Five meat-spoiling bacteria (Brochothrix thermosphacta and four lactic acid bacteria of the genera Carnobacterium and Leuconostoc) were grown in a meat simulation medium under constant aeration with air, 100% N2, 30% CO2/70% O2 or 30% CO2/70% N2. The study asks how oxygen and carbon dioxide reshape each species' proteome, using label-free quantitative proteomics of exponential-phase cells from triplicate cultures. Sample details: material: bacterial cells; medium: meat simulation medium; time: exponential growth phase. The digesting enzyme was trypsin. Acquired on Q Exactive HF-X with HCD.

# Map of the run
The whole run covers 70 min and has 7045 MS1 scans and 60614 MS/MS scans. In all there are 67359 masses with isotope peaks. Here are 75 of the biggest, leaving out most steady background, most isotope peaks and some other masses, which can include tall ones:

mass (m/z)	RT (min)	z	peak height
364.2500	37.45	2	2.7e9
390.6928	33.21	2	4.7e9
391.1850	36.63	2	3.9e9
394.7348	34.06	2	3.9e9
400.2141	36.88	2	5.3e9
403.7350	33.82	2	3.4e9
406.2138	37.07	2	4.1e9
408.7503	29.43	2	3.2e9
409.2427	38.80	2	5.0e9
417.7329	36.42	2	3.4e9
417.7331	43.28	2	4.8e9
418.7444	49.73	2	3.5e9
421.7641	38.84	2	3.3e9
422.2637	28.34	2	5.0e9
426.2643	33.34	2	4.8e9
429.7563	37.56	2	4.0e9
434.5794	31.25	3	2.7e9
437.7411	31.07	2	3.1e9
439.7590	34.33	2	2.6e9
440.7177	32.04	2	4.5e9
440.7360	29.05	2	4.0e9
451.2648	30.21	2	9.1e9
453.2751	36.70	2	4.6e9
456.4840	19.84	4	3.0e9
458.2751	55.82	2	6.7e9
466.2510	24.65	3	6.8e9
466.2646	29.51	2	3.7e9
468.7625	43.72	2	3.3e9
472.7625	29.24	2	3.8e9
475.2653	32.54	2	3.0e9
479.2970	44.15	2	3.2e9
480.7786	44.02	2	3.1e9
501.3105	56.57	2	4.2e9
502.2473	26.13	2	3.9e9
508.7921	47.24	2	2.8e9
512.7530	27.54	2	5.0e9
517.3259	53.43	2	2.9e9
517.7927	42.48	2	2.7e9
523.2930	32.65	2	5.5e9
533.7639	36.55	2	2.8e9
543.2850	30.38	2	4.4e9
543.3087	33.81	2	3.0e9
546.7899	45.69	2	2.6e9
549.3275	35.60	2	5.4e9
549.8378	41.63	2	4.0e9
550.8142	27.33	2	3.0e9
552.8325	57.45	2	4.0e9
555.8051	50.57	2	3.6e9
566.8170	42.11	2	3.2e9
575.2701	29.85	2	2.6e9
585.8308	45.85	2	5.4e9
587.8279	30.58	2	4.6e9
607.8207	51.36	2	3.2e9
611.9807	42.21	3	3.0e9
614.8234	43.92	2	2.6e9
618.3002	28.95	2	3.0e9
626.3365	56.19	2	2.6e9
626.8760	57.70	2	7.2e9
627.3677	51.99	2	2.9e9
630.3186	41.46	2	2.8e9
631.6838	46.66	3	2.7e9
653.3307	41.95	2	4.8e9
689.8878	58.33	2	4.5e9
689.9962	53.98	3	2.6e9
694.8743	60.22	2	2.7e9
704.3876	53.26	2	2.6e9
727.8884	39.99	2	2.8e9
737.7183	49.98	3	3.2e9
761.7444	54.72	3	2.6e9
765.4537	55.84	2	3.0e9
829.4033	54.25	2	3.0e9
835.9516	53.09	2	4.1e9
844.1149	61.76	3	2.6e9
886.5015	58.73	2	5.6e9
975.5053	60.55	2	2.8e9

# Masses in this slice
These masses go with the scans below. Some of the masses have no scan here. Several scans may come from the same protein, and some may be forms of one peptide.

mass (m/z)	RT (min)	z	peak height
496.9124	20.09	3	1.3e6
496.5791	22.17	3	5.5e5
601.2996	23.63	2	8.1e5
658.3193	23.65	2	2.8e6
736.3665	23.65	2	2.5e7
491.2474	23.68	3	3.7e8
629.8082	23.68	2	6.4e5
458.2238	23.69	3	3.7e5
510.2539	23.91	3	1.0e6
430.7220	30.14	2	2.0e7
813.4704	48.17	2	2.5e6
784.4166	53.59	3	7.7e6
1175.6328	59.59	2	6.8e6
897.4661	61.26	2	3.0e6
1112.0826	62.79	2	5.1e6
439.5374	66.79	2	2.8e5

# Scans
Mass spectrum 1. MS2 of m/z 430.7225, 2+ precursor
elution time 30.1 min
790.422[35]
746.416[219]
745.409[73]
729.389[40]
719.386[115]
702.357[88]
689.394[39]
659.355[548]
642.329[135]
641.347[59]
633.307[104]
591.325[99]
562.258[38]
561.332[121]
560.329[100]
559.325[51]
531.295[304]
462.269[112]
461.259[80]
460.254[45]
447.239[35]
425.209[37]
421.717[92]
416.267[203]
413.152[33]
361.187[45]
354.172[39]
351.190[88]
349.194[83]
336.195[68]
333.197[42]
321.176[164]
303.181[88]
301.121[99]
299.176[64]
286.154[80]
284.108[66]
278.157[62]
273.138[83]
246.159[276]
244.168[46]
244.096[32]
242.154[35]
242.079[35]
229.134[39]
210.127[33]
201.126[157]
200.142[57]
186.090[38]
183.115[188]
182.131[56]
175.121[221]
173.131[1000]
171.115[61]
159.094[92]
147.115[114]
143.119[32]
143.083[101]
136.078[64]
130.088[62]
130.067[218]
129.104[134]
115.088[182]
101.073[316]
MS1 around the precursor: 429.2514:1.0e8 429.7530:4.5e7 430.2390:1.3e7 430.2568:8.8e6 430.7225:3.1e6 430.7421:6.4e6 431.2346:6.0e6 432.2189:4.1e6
Assigned peaks: 147.12 y1+; 333.20 y2+; 447.24 y3+; 633.31 y5+; 299.18 b3+; 129.10 y1-H2O+; 130.09 y1-NH3+; 210.13 b2-H2O+; 101.07 a1+; 200.14 a2+; 421.72 parent-H2O++; 159.09 Imm-W
First choice: QVADNWK
Conf.: 0.90
Source protein: Alanine--tRNA ligase (alaS, A0ABP2B520)
Probably co-isolated: AAQELAMK [z=2] - 143.08 b2+; 278.16 y2+; 349.19 y3+; 591.33 y5+; 719.39 y6+; 790.42 y7+

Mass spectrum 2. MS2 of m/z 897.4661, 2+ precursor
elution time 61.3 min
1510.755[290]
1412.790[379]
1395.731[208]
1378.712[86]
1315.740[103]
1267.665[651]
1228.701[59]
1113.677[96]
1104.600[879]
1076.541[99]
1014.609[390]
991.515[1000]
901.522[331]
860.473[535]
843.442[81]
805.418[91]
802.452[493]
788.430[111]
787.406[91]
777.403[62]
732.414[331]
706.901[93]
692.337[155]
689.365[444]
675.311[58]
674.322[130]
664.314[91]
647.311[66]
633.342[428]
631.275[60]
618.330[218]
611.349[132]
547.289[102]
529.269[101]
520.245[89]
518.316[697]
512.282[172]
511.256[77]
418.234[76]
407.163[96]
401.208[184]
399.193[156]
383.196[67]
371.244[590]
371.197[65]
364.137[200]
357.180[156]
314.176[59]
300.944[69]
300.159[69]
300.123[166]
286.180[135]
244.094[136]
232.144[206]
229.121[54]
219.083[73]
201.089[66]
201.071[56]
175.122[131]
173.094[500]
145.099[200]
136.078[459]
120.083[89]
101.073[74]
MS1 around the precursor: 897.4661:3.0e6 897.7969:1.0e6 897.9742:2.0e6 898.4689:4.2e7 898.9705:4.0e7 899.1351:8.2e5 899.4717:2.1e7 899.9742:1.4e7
Assigned peaks: 175.12 y1+; 232.14 y2+; 547.29 y5+; 618.33 y6+; 689.37 y7+; 802.45 y8+; 901.52 y9+; 1014.61 y10+; 1113.68 y11+; 1228.70 y12+; 1315.74 y13+; 1412.79 y14+; 706.90 y14++; 788.43 y15++; 219.08 b2+; 201.07 b2-H2O+; 364.14 b3-H2O+; 300.12 internal-PSD; 399.19 internal-PSDV; 512.28 internal-PSDVL; 611.35 internal-PSDVLV; 136.08 Imm-Y
First choice: MSYPSDVLVLAATVDGR
Conf.: 0.90
Source protein: Alanine--tRNA ligase (alaS, A0ABP2B520)

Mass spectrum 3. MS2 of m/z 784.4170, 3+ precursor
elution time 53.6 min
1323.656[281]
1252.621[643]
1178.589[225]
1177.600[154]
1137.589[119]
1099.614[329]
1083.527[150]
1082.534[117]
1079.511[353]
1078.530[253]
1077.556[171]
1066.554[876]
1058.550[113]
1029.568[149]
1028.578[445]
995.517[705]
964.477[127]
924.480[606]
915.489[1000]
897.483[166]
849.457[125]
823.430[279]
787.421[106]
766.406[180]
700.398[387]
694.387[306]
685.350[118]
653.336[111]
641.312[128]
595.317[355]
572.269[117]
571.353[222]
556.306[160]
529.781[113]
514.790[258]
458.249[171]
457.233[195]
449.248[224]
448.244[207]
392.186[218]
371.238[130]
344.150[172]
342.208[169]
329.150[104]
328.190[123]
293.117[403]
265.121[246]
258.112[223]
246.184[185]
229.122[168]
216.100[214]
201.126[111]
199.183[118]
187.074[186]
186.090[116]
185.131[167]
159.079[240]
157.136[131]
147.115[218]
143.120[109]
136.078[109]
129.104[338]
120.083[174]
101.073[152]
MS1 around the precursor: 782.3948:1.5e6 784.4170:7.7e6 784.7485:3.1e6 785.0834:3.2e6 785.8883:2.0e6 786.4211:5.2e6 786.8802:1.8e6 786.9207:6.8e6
Assigned peaks: 147.12 y1+; 246.18 y2+; 448.24 y4+; 595.32 y5+; 694.39 y6+; 823.43 y7+; 924.48 y8+; 995.52 y9+; 1066.55 y10+; 1137.59 y11+; 1252.62 y12+; 1323.66 y13+; 571.35 b5+; 700.40 b6+; 915.49 b8+; 458.25 b8++; 1028.58 b9+; 514.79 b9++; 1099.61 b10+; 129.10 y1-H2O+; 897.48 b8-H2O+; 449.25 b8-H2O++; 157.14 internal-LA-CO; 159.08 internal-AN[+0.9840]-CO; 185.13 internal-LA; 187.07 internal-AN[+0.9840]; 201.13 internal-SL; 216.10 internal-SQ; 229.12 internal-EV; 258.11 internal-AN[+0.9840]A; 329.15 internal-AN[+0.9840]AA; 101.07 Imm-Q; 120.08 Imm-F
First choice: KLESLESQLAN[+0.9840]AAATEVFSDVK
Conf.: 0.98
Source protein: Alanine--tRNA ligase (alaS, A0ABP2B520)

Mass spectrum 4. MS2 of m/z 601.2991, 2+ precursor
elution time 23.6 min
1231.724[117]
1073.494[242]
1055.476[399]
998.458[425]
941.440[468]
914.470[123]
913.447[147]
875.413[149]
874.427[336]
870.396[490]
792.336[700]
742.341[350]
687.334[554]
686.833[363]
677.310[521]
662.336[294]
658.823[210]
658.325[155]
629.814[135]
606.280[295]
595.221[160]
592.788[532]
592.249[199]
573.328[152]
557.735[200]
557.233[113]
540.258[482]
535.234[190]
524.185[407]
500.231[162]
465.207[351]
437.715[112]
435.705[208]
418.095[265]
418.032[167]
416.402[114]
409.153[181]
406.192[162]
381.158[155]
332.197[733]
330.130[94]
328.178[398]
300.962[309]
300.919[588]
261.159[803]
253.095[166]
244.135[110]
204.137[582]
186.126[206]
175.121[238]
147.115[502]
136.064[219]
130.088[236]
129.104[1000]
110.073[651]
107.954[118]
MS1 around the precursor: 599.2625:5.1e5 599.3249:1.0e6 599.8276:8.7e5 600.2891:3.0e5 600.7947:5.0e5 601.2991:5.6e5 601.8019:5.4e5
Assigned peaks: 147.12 y1+; 204.14 y2+; 261.16 y3+; 332.20 y4+; 662.34 y7+; 874.43 y9+; 437.72 y9++; 328.18 b4+; 540.26 b6+; 742.34 b8+; 870.40 b9+; 435.71 b9++; 941.44 b10+; 998.46 b11+; 1055.48 b12+; 129.10 y1-H2O+; 130.09 y1-NH3+; 186.13 y2-H2O+; 244.14 y3-NH3+; 913.45 a10+; 592.79 parent-NH3++
First choice: GGGRPDMAQAGGK
Conf.: 0.99
Source protein: Alanine--tRNA ligase (alaS, A0ABP2B520)

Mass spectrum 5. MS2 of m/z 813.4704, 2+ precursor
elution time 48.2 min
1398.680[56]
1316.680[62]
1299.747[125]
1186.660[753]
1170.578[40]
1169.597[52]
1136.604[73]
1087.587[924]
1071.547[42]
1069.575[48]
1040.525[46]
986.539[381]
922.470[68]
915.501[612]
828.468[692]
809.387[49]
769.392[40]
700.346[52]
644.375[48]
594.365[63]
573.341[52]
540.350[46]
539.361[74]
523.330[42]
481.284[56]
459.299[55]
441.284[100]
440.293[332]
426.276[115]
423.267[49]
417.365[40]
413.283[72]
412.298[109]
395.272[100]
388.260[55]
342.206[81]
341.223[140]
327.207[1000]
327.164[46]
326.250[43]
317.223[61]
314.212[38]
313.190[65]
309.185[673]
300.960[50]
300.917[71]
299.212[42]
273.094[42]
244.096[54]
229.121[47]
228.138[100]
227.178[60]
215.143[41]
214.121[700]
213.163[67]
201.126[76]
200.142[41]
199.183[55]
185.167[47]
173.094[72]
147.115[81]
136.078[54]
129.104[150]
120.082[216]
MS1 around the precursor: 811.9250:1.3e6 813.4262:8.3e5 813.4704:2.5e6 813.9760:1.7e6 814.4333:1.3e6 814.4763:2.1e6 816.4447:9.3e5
Assigned peaks: 147.12 y1+; 317.22 y3+; 388.26 y4+; 459.30 y5+; 573.34 y6+; 644.38 y7+; 828.47 y9+; 915.50 y10+; 986.54 y11+; 1087.59 y12+; 1186.66 y13+; 1299.75 y14+; 214.12 b2+; 327.21 b3+; 440.29 b4+; 539.36 b5+; 129.10 y1-H2O+; 1069.58 y12-H2O+; 423.27 b4-NH3+; 299.21 a3+; 412.30 a4+; 173.09 internal-TA; 185.17 internal-IV-CO; 199.18 internal-LI-CO; 200.14 internal-NL-CO; 201.13 internal-VT; 213.16 internal-IV; 227.18 internal-LI; 228.14 internal-NL; 313.19 internal-AAGI; 314.21 internal-IVT; 326.25 internal-LIV; 341.22 internal-NLI
First choice: VNLIVTASPSANAAGIK
Conf.: 0.90
Source protein: Alanine--tRNA ligase (alaS, A0ABP2B520)

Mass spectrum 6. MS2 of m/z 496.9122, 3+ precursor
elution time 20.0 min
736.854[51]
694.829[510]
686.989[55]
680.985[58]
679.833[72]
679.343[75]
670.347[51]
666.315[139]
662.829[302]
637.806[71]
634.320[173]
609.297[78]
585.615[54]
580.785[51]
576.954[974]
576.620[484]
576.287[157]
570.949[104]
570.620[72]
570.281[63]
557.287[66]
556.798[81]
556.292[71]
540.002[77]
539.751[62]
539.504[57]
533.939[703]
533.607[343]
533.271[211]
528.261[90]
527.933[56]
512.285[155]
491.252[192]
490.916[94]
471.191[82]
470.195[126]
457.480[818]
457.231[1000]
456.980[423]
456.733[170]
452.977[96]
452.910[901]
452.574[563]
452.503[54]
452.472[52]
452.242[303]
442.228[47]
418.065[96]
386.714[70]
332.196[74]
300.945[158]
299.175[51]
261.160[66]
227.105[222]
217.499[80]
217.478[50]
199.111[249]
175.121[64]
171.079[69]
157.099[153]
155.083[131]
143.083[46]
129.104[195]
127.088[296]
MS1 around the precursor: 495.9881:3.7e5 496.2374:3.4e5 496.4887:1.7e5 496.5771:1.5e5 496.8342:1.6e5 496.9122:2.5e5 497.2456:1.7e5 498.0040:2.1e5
Assigned peaks: 261.16 y3+; 332.20 y4+; 580.79 y12++; 609.30 y13++; 637.81 y14++; 666.32 y15++; 694.83 y16++; 157.10 b2+; 634.32 y15-CH4SO++; 662.83 y16-CH4SO++; 129.10 a2+
First choice: VGGGGGGRPDM[+15.9949]AQAGGK isolated at M+1
Conf.: 0.90
Source protein: Alanine--tRNA ligase (alaS, A0ABP2B520)

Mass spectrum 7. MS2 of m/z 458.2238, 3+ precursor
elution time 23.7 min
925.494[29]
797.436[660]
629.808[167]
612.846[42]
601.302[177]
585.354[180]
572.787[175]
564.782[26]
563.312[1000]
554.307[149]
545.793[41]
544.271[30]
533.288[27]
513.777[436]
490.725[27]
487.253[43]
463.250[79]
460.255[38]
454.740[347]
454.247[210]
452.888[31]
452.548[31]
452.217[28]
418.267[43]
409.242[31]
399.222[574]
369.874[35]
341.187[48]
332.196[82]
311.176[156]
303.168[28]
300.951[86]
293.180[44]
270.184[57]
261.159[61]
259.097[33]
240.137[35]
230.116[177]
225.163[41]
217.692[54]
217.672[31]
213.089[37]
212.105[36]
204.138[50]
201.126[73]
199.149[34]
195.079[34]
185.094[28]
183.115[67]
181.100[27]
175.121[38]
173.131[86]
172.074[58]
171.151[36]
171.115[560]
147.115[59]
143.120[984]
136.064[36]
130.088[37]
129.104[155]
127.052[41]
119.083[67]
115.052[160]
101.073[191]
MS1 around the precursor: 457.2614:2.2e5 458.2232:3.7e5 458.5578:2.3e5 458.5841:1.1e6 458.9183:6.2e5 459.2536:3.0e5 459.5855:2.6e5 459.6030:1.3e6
Compared with scan 4, the neutral mass is about 171.07 Da heavier. The peaks in common include that scan's y1+, y2+, y3+ and y4+.
Assigned peaks: 147.12 y1+; 204.14 y2+; 261.16 y3+; 332.20 y4+; 460.26 y5+; 544.27 y11++; 572.79 y12++; 601.30 y13++; 629.81 y14++; 115.05 b2+; 172.07 b3+; 129.10 y1-H2O+; 130.09 y1-NH3+; 452.22 parent-H2O+++; 452.55 parent-NH3+++; 101.07 Imm-Q
First choice: GGGGGGRPDMAQAGGK
Conf.: 0.90
Source protein: Alanine--tRNA ligase (alaS, A0ABP2B520)

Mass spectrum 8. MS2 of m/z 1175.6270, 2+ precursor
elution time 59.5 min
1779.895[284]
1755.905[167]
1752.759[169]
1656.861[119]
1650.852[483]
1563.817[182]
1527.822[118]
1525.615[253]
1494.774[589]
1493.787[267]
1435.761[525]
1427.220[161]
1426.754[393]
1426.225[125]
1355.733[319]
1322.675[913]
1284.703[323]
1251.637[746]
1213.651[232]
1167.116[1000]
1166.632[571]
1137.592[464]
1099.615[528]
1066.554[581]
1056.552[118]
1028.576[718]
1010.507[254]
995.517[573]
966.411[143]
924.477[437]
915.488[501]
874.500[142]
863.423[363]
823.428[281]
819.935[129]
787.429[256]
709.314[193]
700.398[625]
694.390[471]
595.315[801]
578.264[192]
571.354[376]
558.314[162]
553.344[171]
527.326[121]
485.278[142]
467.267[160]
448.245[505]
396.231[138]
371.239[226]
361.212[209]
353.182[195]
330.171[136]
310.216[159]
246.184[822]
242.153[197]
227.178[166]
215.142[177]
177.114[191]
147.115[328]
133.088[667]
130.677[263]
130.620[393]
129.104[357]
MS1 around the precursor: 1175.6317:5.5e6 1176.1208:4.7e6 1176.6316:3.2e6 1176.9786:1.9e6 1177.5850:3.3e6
Relative to scan 3, the neutral mass is about 0.99 Da lighter. The peaks in common include scan 3's y4+, y5+, y6+, y7+, y8+, y9+, y10+ and y11+. Moved by the same mass: scan 3's y12+ to 1251.64, y13+ to 1322.68.
Assigned peaks: 147.12 y1+; 246.18 y2+; 361.21 y3+; 448.25 y4+; 595.32 y5+; 694.39 y6+; 823.43 y7+; 924.48 y8+; 995.52 y9+; 1066.55 y10+; 1137.59 y11+; 1251.64 y12+; 1322.68 y13+; 1435.76 y14+; 1563.82 y15+; 1650.85 y16+; 1779.90 y17+; 571.35 b5+; 700.40 b6+; 787.43 b7+; 915.49 b8+; 1028.58 b9+; 1099.62 b10+; 1213.65 b11+; 1284.70 b12+; 1355.73 b13+; 1527.82 b15+; 1656.86 b16+; 129.10 y1-H2O+; 553.34 b5-H2O+; 819.94 b16-H2O++; 1167.12 parent-NH3++; 242.15 internal-QL; 330.17 internal-LES
First choice: KLESLESQLANAAATEVFSDVK
Conf.: 0.99
Source protein: Alanine--tRNA ligase (alaS, A0ABP2B520)
Probably co-isolated: ITIQAAGGLSDDEIEQMMNDAK [z=2] - 215.14 b2+; 527.33 b5+; 578.26 y5+; 709.31 y6+; 966.41 y8+; 1752.76 y16+

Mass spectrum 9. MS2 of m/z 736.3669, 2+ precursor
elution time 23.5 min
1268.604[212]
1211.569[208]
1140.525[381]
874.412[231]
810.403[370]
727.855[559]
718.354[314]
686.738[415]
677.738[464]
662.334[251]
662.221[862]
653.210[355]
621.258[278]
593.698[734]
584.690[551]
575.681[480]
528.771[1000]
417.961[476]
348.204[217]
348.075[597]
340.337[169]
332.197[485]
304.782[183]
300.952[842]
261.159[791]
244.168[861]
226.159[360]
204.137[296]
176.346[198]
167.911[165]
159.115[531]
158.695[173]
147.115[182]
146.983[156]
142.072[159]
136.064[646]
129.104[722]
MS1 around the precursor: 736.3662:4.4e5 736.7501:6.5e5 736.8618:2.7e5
Against scan 7, the neutral mass is about 99.07 Da heavier. The peaks in common include scan 7's y1+, y2+, y3+ and y4+.
Assigned peaks: 147.12 y1+; 204.14 y2+; 261.16 y3+; 332.20 y4+; 662.33 y7+; 874.41 y9+; 810.40 b10+; 1140.53 b13+; 1211.57 b14+; 1268.60 b15+; 129.10 a2+; 727.86 parent-NH3++
First choice: VGGGGGGRPDMAQAGGK
Conf.: 0.90
Source protein: Alanine--tRNA ligase (alaS, A0ABP2B520)

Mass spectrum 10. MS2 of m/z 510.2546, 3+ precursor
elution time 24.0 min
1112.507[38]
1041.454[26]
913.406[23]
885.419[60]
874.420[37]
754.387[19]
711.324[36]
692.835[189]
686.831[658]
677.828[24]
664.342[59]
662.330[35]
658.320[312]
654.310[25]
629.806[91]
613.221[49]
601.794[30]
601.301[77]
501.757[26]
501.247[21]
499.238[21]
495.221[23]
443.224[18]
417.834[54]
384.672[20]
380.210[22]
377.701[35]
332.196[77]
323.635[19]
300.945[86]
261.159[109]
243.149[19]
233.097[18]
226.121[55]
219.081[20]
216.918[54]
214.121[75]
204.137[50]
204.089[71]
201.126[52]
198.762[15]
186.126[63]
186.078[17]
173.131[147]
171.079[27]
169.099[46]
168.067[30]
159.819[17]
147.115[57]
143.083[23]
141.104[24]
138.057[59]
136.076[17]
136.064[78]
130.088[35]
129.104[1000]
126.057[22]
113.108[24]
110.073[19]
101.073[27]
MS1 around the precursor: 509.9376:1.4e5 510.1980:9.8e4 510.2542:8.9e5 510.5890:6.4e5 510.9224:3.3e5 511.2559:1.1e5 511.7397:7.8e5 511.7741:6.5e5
Against scan 9, this peptide measures about 57.02 Da heavier. The peaks in common include that scan's y1+, y2+, y3+, y4+, y7+ and y9+.
Assigned peaks: 147.12 y1+; 204.14 y2+; 261.16 y3+; 332.20 y4+; 662.33 y7+; 874.42 y9+; 601.30 y13++; 629.81 y14++; 658.32 y15++; 686.83 y16++; 214.12 b2+; 499.24 b7+; 130.09 y1-NH3+; 443.22 y5-NH3+; 677.83 y16-H2O++; 654.31 b15-H2O++; 129.10 a1+; 186.13 a2+; 243.15 a3+; 101.07 Imm-Q
First choice: [+57.0215]-VGGGGGGRPDMAQAGGK
Conf.: 0.75
Source protein: Alanine--tRNA ligase (alaS, A0ABP2B520), if the peptide is right

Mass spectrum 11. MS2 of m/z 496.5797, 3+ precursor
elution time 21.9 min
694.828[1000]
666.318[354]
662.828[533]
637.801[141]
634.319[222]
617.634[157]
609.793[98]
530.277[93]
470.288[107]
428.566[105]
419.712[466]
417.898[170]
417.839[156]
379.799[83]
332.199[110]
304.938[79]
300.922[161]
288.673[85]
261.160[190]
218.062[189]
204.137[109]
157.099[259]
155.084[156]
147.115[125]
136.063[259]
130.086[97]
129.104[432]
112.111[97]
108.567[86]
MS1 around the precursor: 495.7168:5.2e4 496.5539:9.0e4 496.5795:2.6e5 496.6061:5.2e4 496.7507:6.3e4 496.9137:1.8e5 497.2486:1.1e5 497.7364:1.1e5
Assigned peaks: 147.12 y1+; 204.14 y2+; 261.16 y3+; 332.20 y4+; 637.80 y14++; 666.32 y15++; 694.83 y16++; 157.10 b2+; 130.09 y1-NH3+; 634.32 y15-CH4SO++; 662.83 y16-CH4SO++; 129.10 a2+
First choice: VGGGGGGRPDM[+15.9949]AQAGGK
Conf.: 0.40
Source protein: Alanine--tRNA ligase (alaS, A0ABP2B520), if the peptide is right

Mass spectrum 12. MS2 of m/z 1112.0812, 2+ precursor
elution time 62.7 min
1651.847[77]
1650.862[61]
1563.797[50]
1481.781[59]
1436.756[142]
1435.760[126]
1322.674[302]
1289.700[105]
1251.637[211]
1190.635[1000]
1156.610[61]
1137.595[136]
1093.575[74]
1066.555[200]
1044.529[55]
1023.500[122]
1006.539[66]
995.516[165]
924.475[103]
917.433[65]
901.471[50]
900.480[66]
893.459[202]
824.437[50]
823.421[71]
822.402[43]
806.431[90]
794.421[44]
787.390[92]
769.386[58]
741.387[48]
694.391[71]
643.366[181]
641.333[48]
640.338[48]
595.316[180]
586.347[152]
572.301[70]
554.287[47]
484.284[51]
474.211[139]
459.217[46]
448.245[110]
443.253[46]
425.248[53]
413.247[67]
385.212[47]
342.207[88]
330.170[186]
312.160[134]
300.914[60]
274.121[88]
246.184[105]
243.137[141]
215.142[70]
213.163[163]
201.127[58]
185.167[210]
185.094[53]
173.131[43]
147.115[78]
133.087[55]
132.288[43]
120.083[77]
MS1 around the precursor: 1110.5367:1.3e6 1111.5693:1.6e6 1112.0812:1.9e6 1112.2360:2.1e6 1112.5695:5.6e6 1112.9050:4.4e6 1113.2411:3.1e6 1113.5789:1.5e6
Assigned peaks: 147.12 y1+; 246.18 y2+; 448.25 y4+; 595.32 y5+; 694.39 y6+; 924.48 y8+; 995.52 y9+; 1066.56 y10+; 1137.60 y11+; 1251.64 y12+; 1322.67 y13+; 1435.76 y14+; 1650.86 y16+; 243.14 b2+; 330.17 b3+; 443.25 b4+; 572.30 b5+; 787.39 b7+; 900.48 b8+; 312.16 b3-H2O+; 425.25 b4-H2O+; 554.29 b5-H2O+; 769.39 b7-H2O+; 215.14 a2+; 173.13 internal-SL-CO; 201.13 internal-SL; 459.22 internal-ESLE; 120.08 Imm-F; 1436.76 y14+ 13C
First choice: LESLESQLANAAATEVFSDVK isolated at M+1
Conf.: 0.99
Source protein: Alanine--tRNA ligase (alaS, A0ABP2B520)

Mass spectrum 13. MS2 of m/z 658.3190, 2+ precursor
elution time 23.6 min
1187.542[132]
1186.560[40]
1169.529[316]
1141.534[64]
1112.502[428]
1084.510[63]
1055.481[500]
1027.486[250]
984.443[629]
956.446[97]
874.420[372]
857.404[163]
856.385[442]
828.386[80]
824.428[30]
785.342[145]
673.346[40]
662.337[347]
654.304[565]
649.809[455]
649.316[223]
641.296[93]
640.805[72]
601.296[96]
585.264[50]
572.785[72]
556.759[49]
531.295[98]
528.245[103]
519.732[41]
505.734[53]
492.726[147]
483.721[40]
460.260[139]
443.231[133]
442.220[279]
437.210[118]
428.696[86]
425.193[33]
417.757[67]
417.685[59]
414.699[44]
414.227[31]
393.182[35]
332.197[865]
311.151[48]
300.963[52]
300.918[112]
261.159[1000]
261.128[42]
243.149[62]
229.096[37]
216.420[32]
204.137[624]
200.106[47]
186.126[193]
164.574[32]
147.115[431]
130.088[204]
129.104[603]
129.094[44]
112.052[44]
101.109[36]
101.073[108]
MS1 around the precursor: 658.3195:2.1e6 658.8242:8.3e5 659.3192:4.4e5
Compared with scan 7, the neutral mass is about 57.03 Da lighter. Shared peaks include scan 7's y1+, y2+, y3+, y4+, y5+, y12++ and y13++.
Assigned peaks: 147.12 y1+; 204.14 y2+; 261.16 y3+; 332.20 y4+; 460.26 y5+; 531.30 y6+; 662.34 y7+; 874.42 y9+; 572.79 y12++; 601.30 y13++; 229.10 b4+; 442.22 b6+; 654.30 b8+; 785.34 b9+; 856.39 b10+; 428.70 b10++; 984.44 b11+; 492.73 b11++; 1055.48 b12+; 528.25 b12++; 1112.50 b13+; 556.76 b13++; 1169.53 b14+; 585.26 b14++; 129.10 y1-H2O+; 130.09 y1-NH3+; 186.13 y2-H2O+; 243.15 y3-H2O+; 443.23 y5-NH3+; 425.19 b6-NH3+; 483.72 b11-H2O++; 519.73 b12-NH3++; 414.23 a6+; 828.39 a10+; 956.45 a11+; 1027.49 a12+; 1084.51 a13+; 1141.53 a14+; 649.32 parent-H2O++; 649.81 parent-NH3++; 200.11 internal-AQ; 101.07 Imm-Q; 101.11 Imm-K
First choice: GGGGGRPDMAQAGGK
Conf.: 0.99
Source protein: Alanine--tRNA ligase (alaS, A0ABP2B520)

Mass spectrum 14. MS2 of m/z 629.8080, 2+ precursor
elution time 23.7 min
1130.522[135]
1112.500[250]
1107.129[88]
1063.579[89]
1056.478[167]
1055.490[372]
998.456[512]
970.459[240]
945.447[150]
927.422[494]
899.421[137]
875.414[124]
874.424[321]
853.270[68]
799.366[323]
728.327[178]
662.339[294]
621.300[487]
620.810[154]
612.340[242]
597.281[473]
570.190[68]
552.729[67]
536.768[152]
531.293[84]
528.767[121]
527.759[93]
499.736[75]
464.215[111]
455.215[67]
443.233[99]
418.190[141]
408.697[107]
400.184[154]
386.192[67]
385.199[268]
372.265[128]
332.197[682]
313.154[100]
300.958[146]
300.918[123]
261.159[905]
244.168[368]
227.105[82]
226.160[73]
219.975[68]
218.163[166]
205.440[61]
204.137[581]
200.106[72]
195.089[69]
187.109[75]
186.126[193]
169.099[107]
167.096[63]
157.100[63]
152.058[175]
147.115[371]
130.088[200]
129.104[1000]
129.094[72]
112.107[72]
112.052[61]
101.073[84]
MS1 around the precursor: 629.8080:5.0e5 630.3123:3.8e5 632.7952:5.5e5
Relative to scan 4, this peptide measures about 57.02 Da heavier. Shared peaks include scan 4's y1+, y2+, y3+, y4+, y7+ and y9+. Moved by the same mass, divided by the ion's charge: that scan's b4+ to 385.20 (b5+ here), b6+ to 597.28 (b7+ here), b8+ to 799.37 (b9+ here), b9+ to 927.42 (b10+ here), b9++ to 464.22 (b10++ here).
Assigned peaks: 147.12 y1+; 204.14 y2+; 261.16 y3+; 332.20 y4+; 531.29 y6+; 662.34 y7+; 874.42 y9+; 385.20 b5+; 597.28 b7+; 728.33 b8+; 799.37 b9+; 400.18 b9++; 927.42 b10+; 464.22 b10++; 998.46 b11+; 499.74 b11++; 1055.49 b12+; 1112.50 b13+; 129.10 y1-H2O+; 130.09 y1-NH3+; 186.13 y2-H2O+; 187.11 y2-NH3+; 443.23 y5-NH3+; 455.22 b10-H2O++; 899.42 a10+; 970.46 a11+; 620.81 parent-H2O++; 621.30 parent-NH3++; 200.11 internal-AQ; 101.07 Imm-Q
First choice: GGGGRPDMAQAGGK
Conf.: 0.99
Source protein: Alanine--tRNA ligase (alaS, A0ABP2B520)

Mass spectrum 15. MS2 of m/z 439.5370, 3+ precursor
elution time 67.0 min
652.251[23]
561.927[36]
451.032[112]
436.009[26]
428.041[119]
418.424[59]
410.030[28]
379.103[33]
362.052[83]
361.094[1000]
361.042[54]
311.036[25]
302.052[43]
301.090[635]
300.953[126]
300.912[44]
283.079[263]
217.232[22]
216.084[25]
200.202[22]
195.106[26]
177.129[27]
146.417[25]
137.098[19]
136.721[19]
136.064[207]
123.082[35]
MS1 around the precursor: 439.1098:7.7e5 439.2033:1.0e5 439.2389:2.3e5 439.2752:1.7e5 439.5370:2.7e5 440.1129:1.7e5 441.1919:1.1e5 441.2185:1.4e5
Assigned peaks: none
First choice: no confident match

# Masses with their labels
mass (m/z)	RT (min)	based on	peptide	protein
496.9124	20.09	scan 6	VGGGGGGRPDM[+15.9949]AQAGGK isolated at M+1	alaS
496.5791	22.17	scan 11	VGGGGGGRPDM[+15.9949]AQAGGK (only a guess)	alaS, if the peptide is right
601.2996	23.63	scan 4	GGGRPDMAQAGGK	alaS
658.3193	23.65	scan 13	GGGGGRPDMAQAGGK	alaS
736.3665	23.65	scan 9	VGGGGGGRPDMAQAGGK	alaS
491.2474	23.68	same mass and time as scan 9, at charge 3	VGGGGGGRPDMAQAGGK	alaS
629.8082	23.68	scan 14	GGGGRPDMAQAGGK	alaS
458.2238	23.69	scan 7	GGGGGGRPDMAQAGGK	alaS
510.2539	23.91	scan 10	[+57.0215]-VGGGGGGRPDMAQAGGK (uncertain)	alaS, if the peptide is right
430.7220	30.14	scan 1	QVADNWK	alaS
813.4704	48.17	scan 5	VNLIVTASPSANAAGIK	alaS
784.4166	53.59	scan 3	KLESLESQLAN[+0.9840]AAATEVFSDVK	alaS
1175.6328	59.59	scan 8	KLESLESQLANAAATEVFSDVK	alaS
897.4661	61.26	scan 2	MSYPSDVLVLAATVDGR	alaS
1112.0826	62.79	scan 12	LESLESQLANAAATEVFSDVK isolated at M+1	alaS
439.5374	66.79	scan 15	unknown	-

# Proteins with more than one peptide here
- Scans 1, 2, 3, 4, 5, 6, 7, 8, 9, 12, 13 and 14: 10 peptides of Alanine--tRNA ligase (alaS, A0ABP2B520). These scans cover residues 763-784, 806-846 and 858-874 of its 893 residues. Scans 10 and 11 may belong here too.